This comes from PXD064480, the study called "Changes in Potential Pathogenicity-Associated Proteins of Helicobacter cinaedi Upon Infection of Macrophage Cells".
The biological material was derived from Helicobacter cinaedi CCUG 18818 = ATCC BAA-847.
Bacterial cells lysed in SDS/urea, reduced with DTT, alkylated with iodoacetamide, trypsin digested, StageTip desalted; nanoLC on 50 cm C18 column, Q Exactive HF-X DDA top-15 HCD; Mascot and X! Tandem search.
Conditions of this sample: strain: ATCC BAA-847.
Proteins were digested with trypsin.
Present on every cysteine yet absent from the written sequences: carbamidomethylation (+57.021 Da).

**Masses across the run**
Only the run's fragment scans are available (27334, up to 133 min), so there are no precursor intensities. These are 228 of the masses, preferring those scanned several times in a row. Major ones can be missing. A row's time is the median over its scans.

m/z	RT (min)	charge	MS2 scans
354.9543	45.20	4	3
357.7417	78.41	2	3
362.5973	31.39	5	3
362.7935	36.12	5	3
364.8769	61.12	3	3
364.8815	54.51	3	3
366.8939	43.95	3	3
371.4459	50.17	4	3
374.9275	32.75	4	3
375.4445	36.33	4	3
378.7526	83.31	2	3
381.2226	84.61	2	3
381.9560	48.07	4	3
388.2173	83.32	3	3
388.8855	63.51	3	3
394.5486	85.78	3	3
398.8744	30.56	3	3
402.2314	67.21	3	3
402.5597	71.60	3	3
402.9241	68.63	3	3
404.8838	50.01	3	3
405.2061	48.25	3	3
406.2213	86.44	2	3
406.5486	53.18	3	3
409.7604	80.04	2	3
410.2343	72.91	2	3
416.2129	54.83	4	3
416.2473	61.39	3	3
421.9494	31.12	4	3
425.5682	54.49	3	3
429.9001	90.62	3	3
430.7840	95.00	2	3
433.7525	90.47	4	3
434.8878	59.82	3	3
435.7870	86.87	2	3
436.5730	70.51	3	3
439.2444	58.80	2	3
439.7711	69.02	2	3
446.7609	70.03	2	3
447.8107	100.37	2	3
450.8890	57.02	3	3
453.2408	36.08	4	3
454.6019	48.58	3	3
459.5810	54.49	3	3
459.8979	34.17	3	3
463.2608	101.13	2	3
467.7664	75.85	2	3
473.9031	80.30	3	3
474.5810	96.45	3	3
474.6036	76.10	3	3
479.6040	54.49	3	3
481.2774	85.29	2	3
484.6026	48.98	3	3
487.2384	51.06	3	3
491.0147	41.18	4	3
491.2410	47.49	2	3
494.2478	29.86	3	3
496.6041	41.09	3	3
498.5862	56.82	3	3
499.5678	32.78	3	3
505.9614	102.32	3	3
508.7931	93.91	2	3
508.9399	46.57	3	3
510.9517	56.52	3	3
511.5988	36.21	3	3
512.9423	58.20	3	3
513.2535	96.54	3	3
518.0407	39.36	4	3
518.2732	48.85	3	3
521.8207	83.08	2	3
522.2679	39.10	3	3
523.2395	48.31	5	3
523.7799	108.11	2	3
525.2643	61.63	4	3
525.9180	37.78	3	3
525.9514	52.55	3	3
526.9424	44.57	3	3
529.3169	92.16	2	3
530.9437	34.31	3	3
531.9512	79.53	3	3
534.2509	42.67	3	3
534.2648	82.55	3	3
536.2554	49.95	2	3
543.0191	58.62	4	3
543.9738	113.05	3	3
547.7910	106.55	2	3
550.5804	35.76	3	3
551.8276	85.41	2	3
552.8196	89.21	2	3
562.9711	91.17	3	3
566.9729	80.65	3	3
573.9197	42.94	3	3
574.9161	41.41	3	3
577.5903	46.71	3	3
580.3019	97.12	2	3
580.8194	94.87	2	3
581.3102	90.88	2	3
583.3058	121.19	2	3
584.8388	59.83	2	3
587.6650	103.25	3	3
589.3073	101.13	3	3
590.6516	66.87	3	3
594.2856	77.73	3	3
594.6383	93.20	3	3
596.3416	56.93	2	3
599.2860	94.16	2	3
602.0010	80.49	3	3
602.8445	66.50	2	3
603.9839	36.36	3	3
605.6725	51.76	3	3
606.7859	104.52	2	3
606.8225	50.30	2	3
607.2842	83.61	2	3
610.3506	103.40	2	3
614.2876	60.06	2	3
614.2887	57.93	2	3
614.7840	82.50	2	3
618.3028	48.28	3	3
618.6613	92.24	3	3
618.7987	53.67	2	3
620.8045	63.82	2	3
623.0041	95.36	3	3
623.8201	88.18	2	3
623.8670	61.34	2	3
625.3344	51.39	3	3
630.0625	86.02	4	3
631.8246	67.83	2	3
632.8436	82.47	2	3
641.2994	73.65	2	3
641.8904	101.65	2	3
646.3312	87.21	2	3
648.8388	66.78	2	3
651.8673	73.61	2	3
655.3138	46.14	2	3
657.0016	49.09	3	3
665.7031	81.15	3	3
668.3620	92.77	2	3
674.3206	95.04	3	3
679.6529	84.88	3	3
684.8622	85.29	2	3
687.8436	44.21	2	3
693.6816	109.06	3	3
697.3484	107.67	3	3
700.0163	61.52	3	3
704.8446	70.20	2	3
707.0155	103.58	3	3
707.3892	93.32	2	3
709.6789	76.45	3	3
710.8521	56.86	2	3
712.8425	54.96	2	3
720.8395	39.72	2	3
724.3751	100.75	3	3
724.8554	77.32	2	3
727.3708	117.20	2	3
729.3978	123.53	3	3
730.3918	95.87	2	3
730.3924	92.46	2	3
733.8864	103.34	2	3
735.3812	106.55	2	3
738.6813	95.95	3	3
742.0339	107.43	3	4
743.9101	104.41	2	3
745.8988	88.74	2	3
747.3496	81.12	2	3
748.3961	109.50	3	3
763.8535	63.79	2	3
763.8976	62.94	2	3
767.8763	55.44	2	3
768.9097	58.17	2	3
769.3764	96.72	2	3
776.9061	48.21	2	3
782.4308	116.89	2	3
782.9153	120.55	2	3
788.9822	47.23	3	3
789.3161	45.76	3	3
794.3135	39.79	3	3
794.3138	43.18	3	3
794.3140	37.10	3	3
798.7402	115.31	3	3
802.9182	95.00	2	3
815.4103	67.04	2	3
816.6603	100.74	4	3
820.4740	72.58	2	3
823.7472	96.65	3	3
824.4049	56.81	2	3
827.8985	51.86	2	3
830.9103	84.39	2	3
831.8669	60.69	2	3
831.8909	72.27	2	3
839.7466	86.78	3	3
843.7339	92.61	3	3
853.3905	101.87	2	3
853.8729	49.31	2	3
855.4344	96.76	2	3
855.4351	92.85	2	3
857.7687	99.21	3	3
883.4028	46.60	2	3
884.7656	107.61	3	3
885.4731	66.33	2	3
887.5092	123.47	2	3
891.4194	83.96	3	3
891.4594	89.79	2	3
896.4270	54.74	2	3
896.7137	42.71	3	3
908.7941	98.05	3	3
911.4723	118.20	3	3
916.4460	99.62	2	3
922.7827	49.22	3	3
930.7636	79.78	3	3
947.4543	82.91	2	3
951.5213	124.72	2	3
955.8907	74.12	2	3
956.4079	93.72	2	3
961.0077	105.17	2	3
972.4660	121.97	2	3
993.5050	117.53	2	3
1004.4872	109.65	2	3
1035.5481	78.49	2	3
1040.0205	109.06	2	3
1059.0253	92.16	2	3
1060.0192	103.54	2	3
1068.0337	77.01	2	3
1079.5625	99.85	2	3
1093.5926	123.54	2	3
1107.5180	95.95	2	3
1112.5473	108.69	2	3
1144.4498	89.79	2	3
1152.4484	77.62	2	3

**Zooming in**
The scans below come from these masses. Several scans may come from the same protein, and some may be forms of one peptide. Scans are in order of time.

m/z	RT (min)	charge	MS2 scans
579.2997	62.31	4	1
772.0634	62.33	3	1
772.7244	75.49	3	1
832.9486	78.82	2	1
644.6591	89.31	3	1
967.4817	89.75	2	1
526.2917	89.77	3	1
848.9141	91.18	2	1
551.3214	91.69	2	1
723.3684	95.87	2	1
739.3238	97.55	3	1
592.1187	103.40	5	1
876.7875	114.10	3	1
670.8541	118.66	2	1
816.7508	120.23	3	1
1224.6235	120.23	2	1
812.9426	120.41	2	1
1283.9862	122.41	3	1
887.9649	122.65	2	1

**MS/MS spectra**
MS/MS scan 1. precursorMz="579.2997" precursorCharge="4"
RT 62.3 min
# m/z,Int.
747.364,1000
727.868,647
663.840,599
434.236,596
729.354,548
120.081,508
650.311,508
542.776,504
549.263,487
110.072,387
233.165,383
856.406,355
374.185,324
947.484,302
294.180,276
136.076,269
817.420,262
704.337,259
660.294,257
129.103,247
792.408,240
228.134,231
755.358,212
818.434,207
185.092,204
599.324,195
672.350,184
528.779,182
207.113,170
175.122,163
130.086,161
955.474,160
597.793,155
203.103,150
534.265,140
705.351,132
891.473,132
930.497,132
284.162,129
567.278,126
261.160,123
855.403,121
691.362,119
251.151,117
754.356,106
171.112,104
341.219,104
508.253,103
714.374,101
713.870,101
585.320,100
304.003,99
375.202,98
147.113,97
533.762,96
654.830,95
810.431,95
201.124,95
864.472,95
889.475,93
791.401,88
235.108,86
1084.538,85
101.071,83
Putative peptide: FLNAHNLHHIEQIPTDSTAR, probability 99%
From: Bifunctional chorismate mutase/prephenate dehydratase (pheA, A0AAI8MLF3)
Ion assignments:
175.122: y1 +R
434.236: y4 +STA
549.263: y5 +D
650.311: y6 +T
747.364: y7 +P
374.185: y7^2
261.160: b2 +FL
375.202: b3 +N
810.431: b7
947.484: b8 +H
1084.538: b9 +H
542.776: b9^2
599.324: b10^2 +I
663.840: b11^2 +E
727.868: b12^2 +Q
729.354: y7-H2O
534.265: b9-NH3^2
654.830: b11-H2O^2
233.165: a2
228.134: int(LN)
251.151: int(LH)
508.253: int(HIEQ)
101.071: immonium Q
110.072: immonium H
120.081: immonium F

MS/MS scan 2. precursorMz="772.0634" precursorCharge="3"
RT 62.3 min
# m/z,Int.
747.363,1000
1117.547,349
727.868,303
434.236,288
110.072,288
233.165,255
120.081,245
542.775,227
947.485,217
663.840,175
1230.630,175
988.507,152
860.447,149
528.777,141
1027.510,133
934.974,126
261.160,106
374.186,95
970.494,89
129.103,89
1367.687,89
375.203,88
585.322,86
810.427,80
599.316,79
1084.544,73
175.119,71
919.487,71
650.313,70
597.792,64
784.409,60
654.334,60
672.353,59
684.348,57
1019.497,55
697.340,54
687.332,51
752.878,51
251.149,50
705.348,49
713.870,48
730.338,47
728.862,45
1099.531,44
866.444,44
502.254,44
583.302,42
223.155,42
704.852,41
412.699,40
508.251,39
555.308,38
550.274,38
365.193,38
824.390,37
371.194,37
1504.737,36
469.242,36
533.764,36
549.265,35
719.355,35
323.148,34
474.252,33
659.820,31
The same neutral mass as scan 1, in a different charge state and at about the same time. Shared peaks include scan 1's b11^2, b12^2, y1, y4, y5, y6, y7 and y7^2.
Putative peptide: FLNAHNLHHIEQIPTDSTAR, probability 99%
From: Bifunctional chorismate mutase/prephenate dehydratase (pheA, A0AAI8MLF3)
Ion assignments:
175.119: y1 +R
434.236: y4 +STA
549.265: y5 +D
650.313: y6 +T
747.363: y7 +P
374.186: y7^2
860.447: y8 +I
988.507: y9 +Q
1117.547: y10 +E
1230.630: y11 +I
1367.687: y12 +H
684.348: y12^2
1504.737: y13 +H
752.878: y13^2
866.444: y15^2 +NL
934.974: y16^2 +H
970.494: y17^2 +A
1027.510: y18^2 +N
261.160: b2 +FL
375.203: b3 +N
583.302: b5 +AH
697.340: b6 +N
810.427: b7 +L
947.485: b8 +H
1084.544: b9 +H
542.775: b9^2
599.316: b10^2 +I
663.840: b11^2 +E
727.868: b12^2 +Q
784.409: b13^2 +I
730.338: y7-NH3
1099.531: y10-H2O
550.274: y10-H2O^2
533.764: b9-H2O^2
719.355: b12-NH3^2
233.165: a2
555.308: a5
919.487: a8
223.155: int(LH-CO)
251.149: int(LH)
323.148: int(NAH)
365.193: int(HNL)
371.194: int(IEQ)
502.254: int(HNLH)
508.251: int(HIEQ)
110.072: immonium H
120.081: immonium F

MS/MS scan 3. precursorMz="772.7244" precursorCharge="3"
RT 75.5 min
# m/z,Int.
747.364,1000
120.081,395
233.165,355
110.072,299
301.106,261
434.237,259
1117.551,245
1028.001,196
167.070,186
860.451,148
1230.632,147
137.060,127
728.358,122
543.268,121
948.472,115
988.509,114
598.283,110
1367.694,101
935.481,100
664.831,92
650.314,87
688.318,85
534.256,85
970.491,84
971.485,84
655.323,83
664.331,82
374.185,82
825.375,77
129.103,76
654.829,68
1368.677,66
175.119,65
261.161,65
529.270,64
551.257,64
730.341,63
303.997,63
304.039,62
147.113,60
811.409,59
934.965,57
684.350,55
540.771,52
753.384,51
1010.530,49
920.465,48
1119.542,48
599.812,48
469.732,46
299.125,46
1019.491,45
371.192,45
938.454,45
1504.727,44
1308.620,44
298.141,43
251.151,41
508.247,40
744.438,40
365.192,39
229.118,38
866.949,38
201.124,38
Putative peptide: FLN(deam)AHNLHHIEQIPTDSTAR selected as M+1, probability 65%; or FLNAHN(deam)LHHIEQIPTDSTAR selected as M+1, probability 25%
From: Bifunctional chorismate mutase/prephenate dehydratase (pheA, A0AAI8MLF3)
Ion assignments, assuming the first:
175.119: y1 +R
434.237: y4 +STA
650.314: y6 +TD
747.364: y7 +P
374.185: y7^2
860.451: y8 +I
988.509: y9 +Q
1117.551: y10 +E
1230.632: y11 +I
1367.694: y12 +H
684.350: y12^2
934.965: y16^2
970.491: y17^2 +A
1028.001: y18^2 +N(deam)
261.161: b2 +FL
811.409: b7
948.472: b8 +H
543.268: b9^2 +H
599.812: b10^2 +I
664.331: b11^2 +E
728.358: b12^2 +Q
730.341: y7-NH3
971.485: y9-NH3
1019.491: y18-NH3^2
534.256: b9-H2O^2
655.323: b11-H2O^2
233.165: a2
201.124: int(LN(deam)-CO)
229.118: int(LN(deam))
251.151: int(LH)
365.192: int(HNL)
371.192: int(IEQ)
110.072: immonium H
120.081: immonium F
664.831: b11^2 iso1

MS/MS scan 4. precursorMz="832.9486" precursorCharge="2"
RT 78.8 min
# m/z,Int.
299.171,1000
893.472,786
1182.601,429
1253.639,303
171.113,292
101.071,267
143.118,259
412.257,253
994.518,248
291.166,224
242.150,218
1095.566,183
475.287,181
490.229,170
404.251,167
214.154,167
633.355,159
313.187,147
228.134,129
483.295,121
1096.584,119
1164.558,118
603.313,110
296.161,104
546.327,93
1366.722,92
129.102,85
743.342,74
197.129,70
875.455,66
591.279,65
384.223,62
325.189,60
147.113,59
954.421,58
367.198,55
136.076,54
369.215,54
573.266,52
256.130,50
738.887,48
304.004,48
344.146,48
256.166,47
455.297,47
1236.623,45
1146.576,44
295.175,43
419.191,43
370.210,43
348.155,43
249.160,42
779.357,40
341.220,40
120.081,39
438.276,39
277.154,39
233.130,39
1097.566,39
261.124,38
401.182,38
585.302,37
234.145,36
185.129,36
Putative peptide: AVQLASTTPYSAAIGSK, probability 99%
From: Bifunctional chorismate mutase/prephenate dehydratase (pheA, A0AAI8MLF3)
Ion assignments:
147.113: y1 +K
234.145: y2 +S
291.166: y3 +G
404.251: y4 +I
475.287: y5 +A
546.327: y6 +A
633.355: y7 +S
893.472: y9 +PY
994.518: y10 +T
1095.566: y11 +T
1182.601: y12 +S
1253.639: y13 +A
1366.722: y14 +L
171.113: b2 +AV
299.171: b3 +Q
412.257: b4 +L
483.295: b5 +A
129.102: y1-H2O
875.455: y9-H2O
738.887: y15-H2O^2
143.118: a2
455.297: a5
185.129: int(LA)
214.154: int(QL-CO)
228.134: int(VQ)
233.130: int(PY-CO)
242.150: int(QL)
256.166: int(AAI)
261.124: int(PY)
313.187: int(QLA)
341.220: int(VQL)
348.155: int(PYS)
419.191: int(PYSA)
490.229: int(PYSAA)
603.313: int(PYSAAI)
101.071: immonium Q
136.076: immonium Y

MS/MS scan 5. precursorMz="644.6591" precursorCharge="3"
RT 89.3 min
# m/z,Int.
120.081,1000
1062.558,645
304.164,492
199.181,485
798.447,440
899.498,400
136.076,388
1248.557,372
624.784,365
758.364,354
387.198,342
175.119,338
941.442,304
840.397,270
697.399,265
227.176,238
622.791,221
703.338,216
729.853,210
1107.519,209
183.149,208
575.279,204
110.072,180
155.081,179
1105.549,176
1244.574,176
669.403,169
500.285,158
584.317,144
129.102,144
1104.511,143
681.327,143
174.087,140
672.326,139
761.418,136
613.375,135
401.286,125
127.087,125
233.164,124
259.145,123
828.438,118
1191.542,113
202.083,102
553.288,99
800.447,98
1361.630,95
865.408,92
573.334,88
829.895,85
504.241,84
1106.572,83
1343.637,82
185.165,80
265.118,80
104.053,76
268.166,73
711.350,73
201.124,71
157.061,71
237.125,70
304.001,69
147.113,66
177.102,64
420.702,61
Putative peptide: VGFLGPIGSYTHQAAEER, probability 99%
From: Bifunctional chorismate mutase/prephenate dehydratase (pheA, A0AAI8MLF3)
Ion assignments:
175.119: y1 +R
504.241: y4 +AEE
575.279: y5 +A
703.338: y6 +Q
840.397: y7 +H
420.702: y7^2
941.442: y8 +T
1104.511: y9 +Y
1191.542: y10 +S
1248.557: y11 +G
624.784: y11^2
681.327: y12^2 +I
729.853: y13^2 +P
758.364: y14^2 +G
304.164: b3 +VGF
1343.637: y12-H2O
672.326: y12-H2O^2
129.102: a2
127.087: int(GP-CO)
155.081: int(GP)
237.125: int(YT-CO)
265.118: int(YT)
268.166: int(LGP)
110.072: immonium H
120.081: immonium F
136.076: immonium Y
Probable co-eluting peptide: LIYTGQIIPDR (2+, m/z 644.87): b2 227.176, y3 387.198, y4 500.285, y7 798.447, y8 899.498, y9 1062.558

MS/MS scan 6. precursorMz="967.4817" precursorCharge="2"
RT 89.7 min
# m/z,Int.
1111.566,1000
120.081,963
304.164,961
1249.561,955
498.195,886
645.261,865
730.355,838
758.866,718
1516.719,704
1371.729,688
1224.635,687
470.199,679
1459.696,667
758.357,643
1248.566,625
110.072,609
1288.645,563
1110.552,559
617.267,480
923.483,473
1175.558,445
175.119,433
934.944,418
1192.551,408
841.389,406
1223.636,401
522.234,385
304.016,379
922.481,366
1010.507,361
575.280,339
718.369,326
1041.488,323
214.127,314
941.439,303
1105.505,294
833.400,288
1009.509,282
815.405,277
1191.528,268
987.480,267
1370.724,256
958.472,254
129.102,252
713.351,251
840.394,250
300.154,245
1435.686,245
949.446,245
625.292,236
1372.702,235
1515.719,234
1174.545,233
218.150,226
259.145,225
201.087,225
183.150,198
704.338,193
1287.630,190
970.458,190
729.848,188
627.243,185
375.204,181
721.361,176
Putative peptide: VGFLGPIGSYTHQAAEER selected as M+2, probability 90%
From: Bifunctional chorismate mutase/prephenate dehydratase (pheA, A0AAI8MLF3)
Ion assignments:
175.119: y1 +R
575.280: y5
840.394: y7 +HQ
941.439: y8 +T
1191.528: y10 +SY
1248.566: y11 +G
729.848: y13^2 +PI
1515.719: y14 +G
758.357: y14^2
304.164: b3 +VGF
129.102: a2
375.204: int(GFLG)
110.072: immonium H
120.081: immonium F
730.355: y13^2 iso1
758.866: y14^2 iso1
1249.561: y11 iso1
1516.719: y14 iso1

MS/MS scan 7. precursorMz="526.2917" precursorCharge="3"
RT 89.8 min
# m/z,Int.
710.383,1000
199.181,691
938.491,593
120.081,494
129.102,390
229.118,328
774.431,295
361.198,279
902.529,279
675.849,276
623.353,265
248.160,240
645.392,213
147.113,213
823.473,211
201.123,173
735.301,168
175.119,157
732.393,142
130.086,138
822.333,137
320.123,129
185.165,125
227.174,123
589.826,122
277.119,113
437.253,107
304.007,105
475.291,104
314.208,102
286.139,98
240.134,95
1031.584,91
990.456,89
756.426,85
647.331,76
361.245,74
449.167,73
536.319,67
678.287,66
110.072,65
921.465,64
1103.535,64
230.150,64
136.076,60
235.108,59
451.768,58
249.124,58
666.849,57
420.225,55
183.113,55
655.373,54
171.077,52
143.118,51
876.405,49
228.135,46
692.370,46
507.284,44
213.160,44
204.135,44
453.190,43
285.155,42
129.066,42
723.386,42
Putative peptide: LLGDFEKEGINLTK, probability 99%
From: Bifunctional chorismate mutase/prephenate dehydratase (pheA, A0AAI8MLF3)
Ion assignments:
147.113: y1 +K
248.160: y2 +T
361.245: y3 +L
475.291: y4 +N
645.392: y6 +GI
774.431: y7 +E
902.529: y8 +K
451.768: y8^2
1031.584: y9 +E
589.826: y10^2 +F
647.331: y11^2 +D
675.849: y12^2 +G
732.393: y13^2 +L
227.174: b2 +LL
129.102: y1-H2O
130.086: y1-NH3
230.150: y2-H2O
756.426: y7-H2O
507.284: y9-H2O^2
666.849: y12-H2O^2
723.386: y13-H2O^2
199.181: a2
228.135: int(IN)
249.124: int(FE-CO)
277.119: int(FE)
285.155: int(GIN)
286.139: int(LGD)
320.123: int(GDF)
449.167: int(GDFE)
120.081: immonium F

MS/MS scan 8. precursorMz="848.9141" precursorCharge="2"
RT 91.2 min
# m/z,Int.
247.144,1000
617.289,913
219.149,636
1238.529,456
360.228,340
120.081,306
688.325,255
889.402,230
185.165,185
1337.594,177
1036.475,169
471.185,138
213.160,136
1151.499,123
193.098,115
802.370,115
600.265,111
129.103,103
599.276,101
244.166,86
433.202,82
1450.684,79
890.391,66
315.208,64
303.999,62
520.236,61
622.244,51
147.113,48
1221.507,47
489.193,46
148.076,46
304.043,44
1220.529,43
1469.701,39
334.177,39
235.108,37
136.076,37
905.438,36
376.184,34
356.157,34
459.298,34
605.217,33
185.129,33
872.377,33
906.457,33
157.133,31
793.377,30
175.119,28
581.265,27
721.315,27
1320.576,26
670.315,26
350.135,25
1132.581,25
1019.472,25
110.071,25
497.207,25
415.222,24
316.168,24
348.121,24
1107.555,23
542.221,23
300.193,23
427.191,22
Putative peptide: FVIVSDFSNAPSGNDK, probability 99%
From: Bifunctional chorismate mutase/prephenate dehydratase (pheA, A0AAI8MLF3)
Ion assignments:
147.113: y1 +K
376.184: y3 +ND
433.202: y4 +G
520.236: y5 +S
617.289: y6 +P
688.325: y7 +A
802.370: y8 +N
889.402: y9 +S
1036.475: y10 +F
1151.499: y11 +D
1238.529: y12 +S
1337.594: y13 +V
1450.684: y14 +I
247.144: b2 +FV
360.228: b3 +I
459.298: b4 +V
129.103: y1-H2O
599.276: y6-H2O
600.265: y6-NH3
670.315: y7-H2O
872.377: y9-NH3
1220.529: y12-H2O
1221.507: y12-NH3
1320.576: y13-NH3
219.149: a2
185.165: int(VI-CO)
213.160: int(VI)
235.108: int(FS)
300.193: int(IVS)
350.135: int(SDF)
356.157: int(PSGN)
415.222: int(IVSD)
471.185: int(PSGND)
120.081: immonium F

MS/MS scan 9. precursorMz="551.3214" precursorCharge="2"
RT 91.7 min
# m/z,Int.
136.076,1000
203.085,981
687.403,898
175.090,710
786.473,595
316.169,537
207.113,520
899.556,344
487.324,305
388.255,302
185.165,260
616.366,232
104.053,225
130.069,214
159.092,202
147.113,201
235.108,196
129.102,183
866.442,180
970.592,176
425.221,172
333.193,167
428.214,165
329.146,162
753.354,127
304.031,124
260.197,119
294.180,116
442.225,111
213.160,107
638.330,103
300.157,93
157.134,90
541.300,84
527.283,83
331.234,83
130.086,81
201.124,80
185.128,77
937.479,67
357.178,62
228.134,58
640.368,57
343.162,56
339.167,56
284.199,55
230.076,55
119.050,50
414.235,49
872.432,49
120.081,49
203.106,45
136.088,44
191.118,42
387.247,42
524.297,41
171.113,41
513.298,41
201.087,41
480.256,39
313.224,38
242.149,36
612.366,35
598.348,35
Putative peptide: MALVAEVGALK, probability 99%
From: Bifunctional chorismate mutase/prephenate dehydratase (pheA, A0AAI8MLF3)
Ion assignments:
147.113: y1 +K
260.197: y2 +L
331.234: y3 +A
388.255: y4 +G
487.324: y5 +V
616.366: y6 +E
687.403: y7 +A
786.473: y8 +V
899.556: y9 +L
970.592: y10 +A
203.085: b2 +MA
316.169: b3 +L
129.102: y1-H2O
130.086: y1-NH3
313.224: y3-H2O
175.090: a2
157.134: int(AL-CO)
171.113: int(VA)
185.128: int(AL)
185.165: int(LV-CO)
201.087: int(AE)
213.160: int(LV)
228.134: int(VGA)
242.149: int(GAL)
284.199: int(ALV)
300.157: int(VAE)
357.178: int(AEVG)
104.053: immonium M
Probable co-eluting peptide: YALDNVMFK (2+, m/z 550.78): b2 235.108, y2 294.180, y3 425.221, y5 638.330, y7 866.442, y8 937.479

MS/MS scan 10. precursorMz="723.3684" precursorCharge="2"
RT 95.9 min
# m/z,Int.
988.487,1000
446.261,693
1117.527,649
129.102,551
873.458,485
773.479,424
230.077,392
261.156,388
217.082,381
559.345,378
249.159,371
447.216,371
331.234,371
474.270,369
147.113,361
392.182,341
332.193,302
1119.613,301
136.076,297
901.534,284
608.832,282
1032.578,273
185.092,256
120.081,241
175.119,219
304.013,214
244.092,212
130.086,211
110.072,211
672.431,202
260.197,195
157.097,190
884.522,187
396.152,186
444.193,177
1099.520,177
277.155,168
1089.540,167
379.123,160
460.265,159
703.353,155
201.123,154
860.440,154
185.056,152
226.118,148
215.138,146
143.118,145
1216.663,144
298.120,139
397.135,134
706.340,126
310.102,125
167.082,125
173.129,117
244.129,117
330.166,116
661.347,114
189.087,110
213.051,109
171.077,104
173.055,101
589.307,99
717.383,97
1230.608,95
Putative peptide: not identified

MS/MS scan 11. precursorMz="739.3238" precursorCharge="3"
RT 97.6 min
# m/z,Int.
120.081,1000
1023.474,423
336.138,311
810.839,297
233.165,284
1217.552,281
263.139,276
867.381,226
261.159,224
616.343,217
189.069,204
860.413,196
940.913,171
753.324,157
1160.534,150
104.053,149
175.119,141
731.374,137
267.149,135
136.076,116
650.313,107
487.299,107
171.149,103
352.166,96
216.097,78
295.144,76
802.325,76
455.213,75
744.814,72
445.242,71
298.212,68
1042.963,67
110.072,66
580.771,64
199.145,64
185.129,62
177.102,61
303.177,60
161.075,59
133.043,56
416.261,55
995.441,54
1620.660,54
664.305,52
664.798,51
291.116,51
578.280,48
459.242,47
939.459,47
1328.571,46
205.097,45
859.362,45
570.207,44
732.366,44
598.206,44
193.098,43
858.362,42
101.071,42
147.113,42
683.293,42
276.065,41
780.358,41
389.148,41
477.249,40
Putative peptide: MGFFIDCQGHYEDEALQR, probability 99%
From: Bifunctional chorismate mutase/prephenate dehydratase (pheA, A0AAI8MLF3)
Ion assignments:
175.119: y1 +R
303.177: y2 +Q
416.261: y3 +L
487.299: y4 +A
616.343: y5 +E
731.374: y6 +D
860.413: y7 +E
1023.474: y8 +Y
1160.534: y9 +H
580.771: y9^2
1217.552: y10 +G
753.324: y12^2 +CQ
1620.660: y13 +D
810.839: y13^2
867.381: y14^2 +I
940.913: y15^2 +F
1042.963: y17^2 +GF
189.069: b2 +MG
336.138: b3 +F
664.305: y11-H2O^2
664.798: y11-NH3^2
744.814: y12-NH3^2
802.325: y13-NH3^2
578.280: b5-H2O
161.075: a2
177.102: int(GF-CO)
185.129: int(AL)
205.097: int(GF)
233.165: int(FI-CO)
261.159: int(FI)
267.149: int(FF-CO)
276.065: int(DC)
295.144: int(FF)
352.166: int(GFF)
389.148: int(IDC)
101.071: immonium Q
104.053: immonium M
110.072: immonium H
120.081: immonium F
133.043: immonium C(cam)
136.076: immonium Y

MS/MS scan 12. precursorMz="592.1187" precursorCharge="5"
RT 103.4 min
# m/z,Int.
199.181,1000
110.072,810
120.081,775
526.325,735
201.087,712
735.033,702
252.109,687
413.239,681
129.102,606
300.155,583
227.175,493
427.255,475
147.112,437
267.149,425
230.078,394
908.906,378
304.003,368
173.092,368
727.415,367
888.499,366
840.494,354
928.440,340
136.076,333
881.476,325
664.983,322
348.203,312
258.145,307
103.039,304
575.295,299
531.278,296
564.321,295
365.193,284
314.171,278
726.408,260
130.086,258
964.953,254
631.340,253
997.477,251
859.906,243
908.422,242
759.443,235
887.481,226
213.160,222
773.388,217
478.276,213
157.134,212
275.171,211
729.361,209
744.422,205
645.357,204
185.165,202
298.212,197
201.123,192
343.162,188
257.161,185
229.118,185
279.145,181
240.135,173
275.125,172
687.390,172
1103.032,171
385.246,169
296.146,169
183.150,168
Putative peptide: IIAEVILPIHHSFLSNCEHLNEIQK selected as M+2, probability 99%
From: Bifunctional chorismate mutase/prephenate dehydratase (pheA, A0AAI8MLF3)
Ion assignments:
147.112: y1 +K
275.171: y2 +Q
631.340: y5 +NEI
744.422: y6 +L
881.476: y7 +H
859.906: y14^2
928.440: y15^2 +H
664.983: y16^3 +H
735.033: y18^3 +PI
227.175: b2 +II
298.212: b3 +A
427.255: b4 +E
526.325: b5 +V
129.102: y1-H2O
130.086: y1-NH3
257.161: y2-H2O
258.145: y2-NH3
726.408: y6-H2O
199.181: a2
300.155: int(AEV)
314.171: int(IAE)
348.203: int(PIH)
365.193: int(HLN)
413.239: int(IAEV)
110.072: immonium H
120.081: immonium F
727.415: y6-H2O iso1

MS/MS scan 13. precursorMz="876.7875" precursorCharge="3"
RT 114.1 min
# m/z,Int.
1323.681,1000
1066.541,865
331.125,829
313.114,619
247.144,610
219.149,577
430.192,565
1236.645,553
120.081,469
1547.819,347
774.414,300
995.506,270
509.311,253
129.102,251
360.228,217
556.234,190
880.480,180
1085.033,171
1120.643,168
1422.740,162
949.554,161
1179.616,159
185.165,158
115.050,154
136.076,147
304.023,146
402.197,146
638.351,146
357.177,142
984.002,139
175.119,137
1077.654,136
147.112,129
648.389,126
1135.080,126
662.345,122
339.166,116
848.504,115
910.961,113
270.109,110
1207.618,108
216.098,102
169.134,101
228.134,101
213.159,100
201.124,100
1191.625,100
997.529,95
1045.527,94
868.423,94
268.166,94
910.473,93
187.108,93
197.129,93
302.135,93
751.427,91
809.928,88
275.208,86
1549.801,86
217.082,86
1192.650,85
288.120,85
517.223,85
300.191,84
Putative peptide: FVIVSDFSNAPSGNDKTSLFVNLR selected as M+1, probability 99%
From: Bifunctional chorismate mutase/prephenate dehydratase (pheA, A0AAI8MLF3)
Ion assignments:
175.119: y1 +R
648.389: y5
848.504: y7 +SL
949.554: y8 +T
1077.654: y9 +K
1192.650: y10 +D
1547.819: y14
774.414: y14^2
809.928: y15^2 +A
910.473: y17^2 +SN
984.002: y18^2 +F
1085.033: y20^2 +SD
247.144: b2 +FV
360.228: b3 +I
219.149: a2
300.191: int(IVS)
302.135: int(VSD)
120.081: immonium F

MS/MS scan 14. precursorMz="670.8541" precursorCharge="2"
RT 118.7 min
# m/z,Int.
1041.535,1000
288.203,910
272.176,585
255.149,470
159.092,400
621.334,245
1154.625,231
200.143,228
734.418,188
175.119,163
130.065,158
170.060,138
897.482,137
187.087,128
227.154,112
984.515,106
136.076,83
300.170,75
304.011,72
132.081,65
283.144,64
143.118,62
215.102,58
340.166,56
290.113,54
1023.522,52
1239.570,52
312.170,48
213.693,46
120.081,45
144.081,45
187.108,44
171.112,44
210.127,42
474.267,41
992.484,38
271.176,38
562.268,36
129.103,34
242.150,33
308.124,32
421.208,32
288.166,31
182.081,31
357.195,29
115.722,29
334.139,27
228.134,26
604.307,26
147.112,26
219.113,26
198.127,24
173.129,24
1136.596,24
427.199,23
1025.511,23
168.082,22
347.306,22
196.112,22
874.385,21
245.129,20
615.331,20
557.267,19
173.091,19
Putative peptide: WLGSYIFADIR, probability 99%
From: Bifunctional chorismate mutase/prephenate dehydratase (pheA, A0AAI8MLF3)
Ion assignments:
175.119: y1 +R
288.203: y2 +I
474.267: y4 +AD
621.334: y5 +F
734.418: y6 +I
897.482: y7 +Y
984.515: y8 +S
1041.535: y9 +G
1154.625: y10 +L
300.170: b2 +WL
357.195: b3 +G
271.176: y2-NH3
604.307: y5-NH3
1023.522: y9-H2O
272.176: a2
143.118: int(LG-CO)
171.112: int(LG)
219.113: int(FA)
290.113: int(GSY-H2O)
308.124: int(GSY)
334.139: int(FAD)
421.208: int(LGSY)
120.081: immonium F
136.076: immonium Y
159.092: immonium W

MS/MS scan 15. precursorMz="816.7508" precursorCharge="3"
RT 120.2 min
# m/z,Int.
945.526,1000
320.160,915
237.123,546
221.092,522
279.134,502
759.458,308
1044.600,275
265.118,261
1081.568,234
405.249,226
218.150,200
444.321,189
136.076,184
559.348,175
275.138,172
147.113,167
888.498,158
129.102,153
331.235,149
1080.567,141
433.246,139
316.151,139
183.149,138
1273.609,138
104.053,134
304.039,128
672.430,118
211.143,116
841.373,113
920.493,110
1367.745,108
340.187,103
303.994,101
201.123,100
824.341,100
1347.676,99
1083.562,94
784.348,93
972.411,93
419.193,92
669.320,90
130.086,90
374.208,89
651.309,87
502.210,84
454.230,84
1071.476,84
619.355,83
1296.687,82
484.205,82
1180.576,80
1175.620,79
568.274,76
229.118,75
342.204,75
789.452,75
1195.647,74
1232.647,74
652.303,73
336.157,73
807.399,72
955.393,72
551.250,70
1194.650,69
Putative peptide: YGVIPLENNTN(deam)GMVGESIDLLAK, probability 90%
From: Bifunctional chorismate mutase/prephenate dehydratase (pheA, A0AAI8MLF3)
Ion assignments:
147.113: y1 +K
218.150: y2 +A
331.235: y3 +L
444.321: y4 +L
559.348: y5 +D
672.430: y6 +I
759.458: y7 +S
888.498: y8 +E
945.526: y9 +G
1044.600: y10 +V
1175.620: y11 +M
1232.647: y12 +G
1347.676: y13 +N(deam)
221.092: b2 +YG
320.160: b3 +V
433.246: b4 +I
1273.609: b12
129.102: y1-H2O
130.086: y1-NH3
201.123: y2-NH3
1083.562: b10-H2O
405.249: a4
183.149: int(IP-CO)
211.143: int(IP)
229.118: int(ID)
316.151: int(SID)
340.187: int(PLE)
342.204: int(IDL)
454.230: int(PLEN)
568.274: int(PLENN)
669.320: int(PLENNT)
104.053: immonium M
136.076: immonium Y

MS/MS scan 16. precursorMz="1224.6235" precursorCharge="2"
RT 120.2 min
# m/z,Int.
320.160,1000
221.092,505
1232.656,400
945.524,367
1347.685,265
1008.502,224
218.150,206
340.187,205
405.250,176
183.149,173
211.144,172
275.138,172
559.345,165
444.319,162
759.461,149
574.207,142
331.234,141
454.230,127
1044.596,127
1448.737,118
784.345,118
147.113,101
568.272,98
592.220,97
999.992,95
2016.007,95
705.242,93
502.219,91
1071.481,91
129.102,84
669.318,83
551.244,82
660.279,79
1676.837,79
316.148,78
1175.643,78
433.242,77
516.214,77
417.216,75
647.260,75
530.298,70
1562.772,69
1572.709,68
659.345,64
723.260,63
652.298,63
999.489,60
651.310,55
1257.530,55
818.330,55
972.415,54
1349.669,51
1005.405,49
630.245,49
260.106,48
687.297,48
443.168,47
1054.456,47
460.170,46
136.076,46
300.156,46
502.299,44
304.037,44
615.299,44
The same neutral mass as scan 15, in a different charge state and at about the same time. Shared peaks include scan 15's y4, y5, y7, y9, y10, y11, y12 and y13.
Putative peptide: YGVIPLENNTN(deam)GMVGESIDLLAK, probability 99%
From: Bifunctional chorismate mutase/prephenate dehydratase (pheA, A0AAI8MLF3)
Ion assignments:
147.113: y1 +K
218.150: y2 +A
331.234: y3 +L
444.319: y4 +L
559.345: y5 +D
759.461: y7 +SI
945.524: y9 +GE
1044.596: y10 +V
1175.643: y11 +M
1232.656: y12 +G
1347.685: y13 +N(deam)
1448.737: y14 +T
1562.772: y15 +N
2016.007: y19
1008.502: y19^2
221.092: b2 +YG
320.160: b3 +V
433.242: b4 +I
530.298: b5 +P
129.102: y1-H2O
999.489: y19-H2O^2
999.992: y19-NH3^2
405.250: a4
502.299: a5
183.149: int(IP-CO)
211.144: int(IP)
316.148: int(SID)
340.187: int(PLE)
454.230: int(PLEN)
568.272: int(PLENN)
669.318: int(PLENNT)
136.076: immonium Y

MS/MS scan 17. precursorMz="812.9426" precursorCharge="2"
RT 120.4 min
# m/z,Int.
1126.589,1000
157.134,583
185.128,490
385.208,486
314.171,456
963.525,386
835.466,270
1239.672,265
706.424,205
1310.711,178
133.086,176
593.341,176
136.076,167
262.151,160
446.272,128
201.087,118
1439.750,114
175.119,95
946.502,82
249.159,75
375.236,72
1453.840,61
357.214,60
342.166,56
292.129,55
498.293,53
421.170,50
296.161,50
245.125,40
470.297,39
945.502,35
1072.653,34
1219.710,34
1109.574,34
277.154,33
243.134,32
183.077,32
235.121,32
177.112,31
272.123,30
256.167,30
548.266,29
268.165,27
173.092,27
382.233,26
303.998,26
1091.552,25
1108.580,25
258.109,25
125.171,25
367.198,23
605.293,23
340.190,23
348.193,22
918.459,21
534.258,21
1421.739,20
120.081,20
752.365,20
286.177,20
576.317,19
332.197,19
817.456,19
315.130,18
Putative peptide: AIEAIYQEIFAISR selected as M+1, probability 99%
From: Bifunctional chorismate mutase/prephenate dehydratase (pheA, A0AAI8MLF3)
Ion assignments:
175.119: y1 +R
262.151: y2 +S
375.236: y3 +I
446.272: y4 +A
593.341: y5 +F
706.424: y6 +I
835.466: y7 +E
963.525: y8 +Q
1126.589: y9 +Y
1239.672: y10 +I
1310.711: y11 +A
1439.750: y12 +E
185.128: b2 +AI
314.171: b3 +E
385.208: b4 +A
498.293: b5 +I
918.459: b8 +YQE
245.125: y2-NH3
576.317: y5-NH3
817.456: y7-H2O
946.502: y8-NH3
1108.580: y9-H2O
1421.739: y12-H2O
296.161: b3-H2O
367.198: b4-H2O
157.134: a2
286.177: a3
357.214: a4
470.297: a5
173.092: int(EA-CO)
183.077: int(EA-H2O)
201.087: int(EA)
243.134: int(IE)
249.159: int(IY-CO)
258.109: int(QE)
277.154: int(IY)
292.129: int(YQ)
332.197: int(IFA)
348.193: int(AIY)
421.170: int(YQE)
534.258: int(IYQE)
120.081: immonium F
136.076: immonium Y
1109.574: y9-H2O iso1

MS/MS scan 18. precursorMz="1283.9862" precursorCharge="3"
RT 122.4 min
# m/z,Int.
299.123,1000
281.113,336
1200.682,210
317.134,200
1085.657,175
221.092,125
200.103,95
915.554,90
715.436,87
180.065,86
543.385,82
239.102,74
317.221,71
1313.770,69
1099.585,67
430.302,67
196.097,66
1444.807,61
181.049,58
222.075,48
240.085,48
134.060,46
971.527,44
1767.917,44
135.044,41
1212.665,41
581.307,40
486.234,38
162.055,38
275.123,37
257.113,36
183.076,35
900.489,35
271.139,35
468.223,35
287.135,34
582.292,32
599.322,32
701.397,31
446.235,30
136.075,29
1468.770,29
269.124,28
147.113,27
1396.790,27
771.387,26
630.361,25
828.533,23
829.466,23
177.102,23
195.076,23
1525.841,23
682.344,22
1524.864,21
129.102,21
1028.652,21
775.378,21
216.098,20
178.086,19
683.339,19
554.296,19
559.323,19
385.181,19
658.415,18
Putative peptide: unknown

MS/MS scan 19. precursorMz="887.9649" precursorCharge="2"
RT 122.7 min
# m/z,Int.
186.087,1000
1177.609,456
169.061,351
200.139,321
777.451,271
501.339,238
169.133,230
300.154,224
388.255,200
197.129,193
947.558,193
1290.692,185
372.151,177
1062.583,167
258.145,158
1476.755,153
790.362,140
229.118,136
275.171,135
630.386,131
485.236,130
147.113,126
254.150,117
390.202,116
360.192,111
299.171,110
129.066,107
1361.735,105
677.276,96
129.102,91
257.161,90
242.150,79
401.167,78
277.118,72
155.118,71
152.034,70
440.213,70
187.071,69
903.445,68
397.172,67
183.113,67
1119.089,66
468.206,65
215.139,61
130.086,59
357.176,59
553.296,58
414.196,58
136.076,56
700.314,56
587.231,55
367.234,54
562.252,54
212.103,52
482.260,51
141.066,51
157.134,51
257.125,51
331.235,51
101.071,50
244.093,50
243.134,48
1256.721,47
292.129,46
Putative peptide: GQIDAIDDGIFELLQK, probability 99%
From: Bifunctional chorismate mutase/prephenate dehydratase (pheA, A0AAI8MLF3)
Ion assignments:
147.113: y1 +K
275.171: y2 +Q
388.255: y3 +L
501.339: y4 +L
630.386: y5 +E
777.451: y6 +F
947.558: y8 +GI
1062.583: y9 +D
1177.609: y10 +D
1290.692: y11 +I
1361.735: y12 +A
1476.755: y13 +D
186.087: b2 +GQ
299.171: b3 +I
414.196: b4 +D
485.236: b5 +A
129.102: y1-H2O
130.086: y1-NH3
257.161: y2-H2O
258.145: y2-NH3
169.061: b2-NH3
397.172: b4-NH3
468.206: b5-NH3
187.071: int(DA)
215.139: int(EL-CO)
229.118: int(ID)
242.150: int(QI)
243.134: int(EL)
277.118: int(FE)
300.154: int(IDA)
357.176: int(QID)
390.202: int(IFE)
401.167: int(IDDG)
101.071: immonium Q

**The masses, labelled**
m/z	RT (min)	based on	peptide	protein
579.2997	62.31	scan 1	FLNAHNLHHIEQIPTDSTAR	pheA
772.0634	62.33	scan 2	FLNAHNLHHIEQIPTDSTAR	pheA
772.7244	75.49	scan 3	FLN(deam)AHNLHHIEQIPTDSTAR selected as M+1 (uncertain)	pheA
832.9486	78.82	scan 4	AVQLASTTPYSAAIGSK	pheA
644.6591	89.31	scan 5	VGFLGPIGSYTHQAAEER	pheA
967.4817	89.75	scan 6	VGFLGPIGSYTHQAAEER selected as M+2	pheA
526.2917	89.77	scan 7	LLGDFEKEGINLTK	pheA
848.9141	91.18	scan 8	FVIVSDFSNAPSGNDK	pheA
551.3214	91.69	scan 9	MALVAEVGALK	pheA
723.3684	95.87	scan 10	unknown	-
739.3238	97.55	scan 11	MGFFIDCQGHYEDEALQR	pheA
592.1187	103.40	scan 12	IIAEVILPIHHSFLSNCEHLNEIQK selected as M+2	pheA
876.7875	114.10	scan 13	FVIVSDFSNAPSGNDKTSLFVNLR selected as M+1	pheA
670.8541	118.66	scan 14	WLGSYIFADIR	pheA
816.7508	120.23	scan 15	YGVIPLENNTN(deam)GMVGESIDLLAK	pheA
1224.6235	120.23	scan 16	YGVIPLENNTN(deam)GMVGESIDLLAK	pheA
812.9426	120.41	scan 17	AIEAIYQEIFAISR selected as M+1	pheA
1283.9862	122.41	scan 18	unknown	-
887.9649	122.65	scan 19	GQIDAIDDGIFELLQK	pheA

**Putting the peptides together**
- Scans 1, 2, 3, 4, 5, 6, 7, 8, 9, 11, 12, 13, 14, 15, 16, 17 and 19: 13 peptides of Bifunctional chorismate mutase/prephenate dehydratase (pheA, A0AAI8MLF3). These scans cover residues 10-25, 27-37, 69-82, 90-107, 134-156, 161-185, 199-235, 260-283, 294-307, 321-338 and 349-359 of its 359 residues.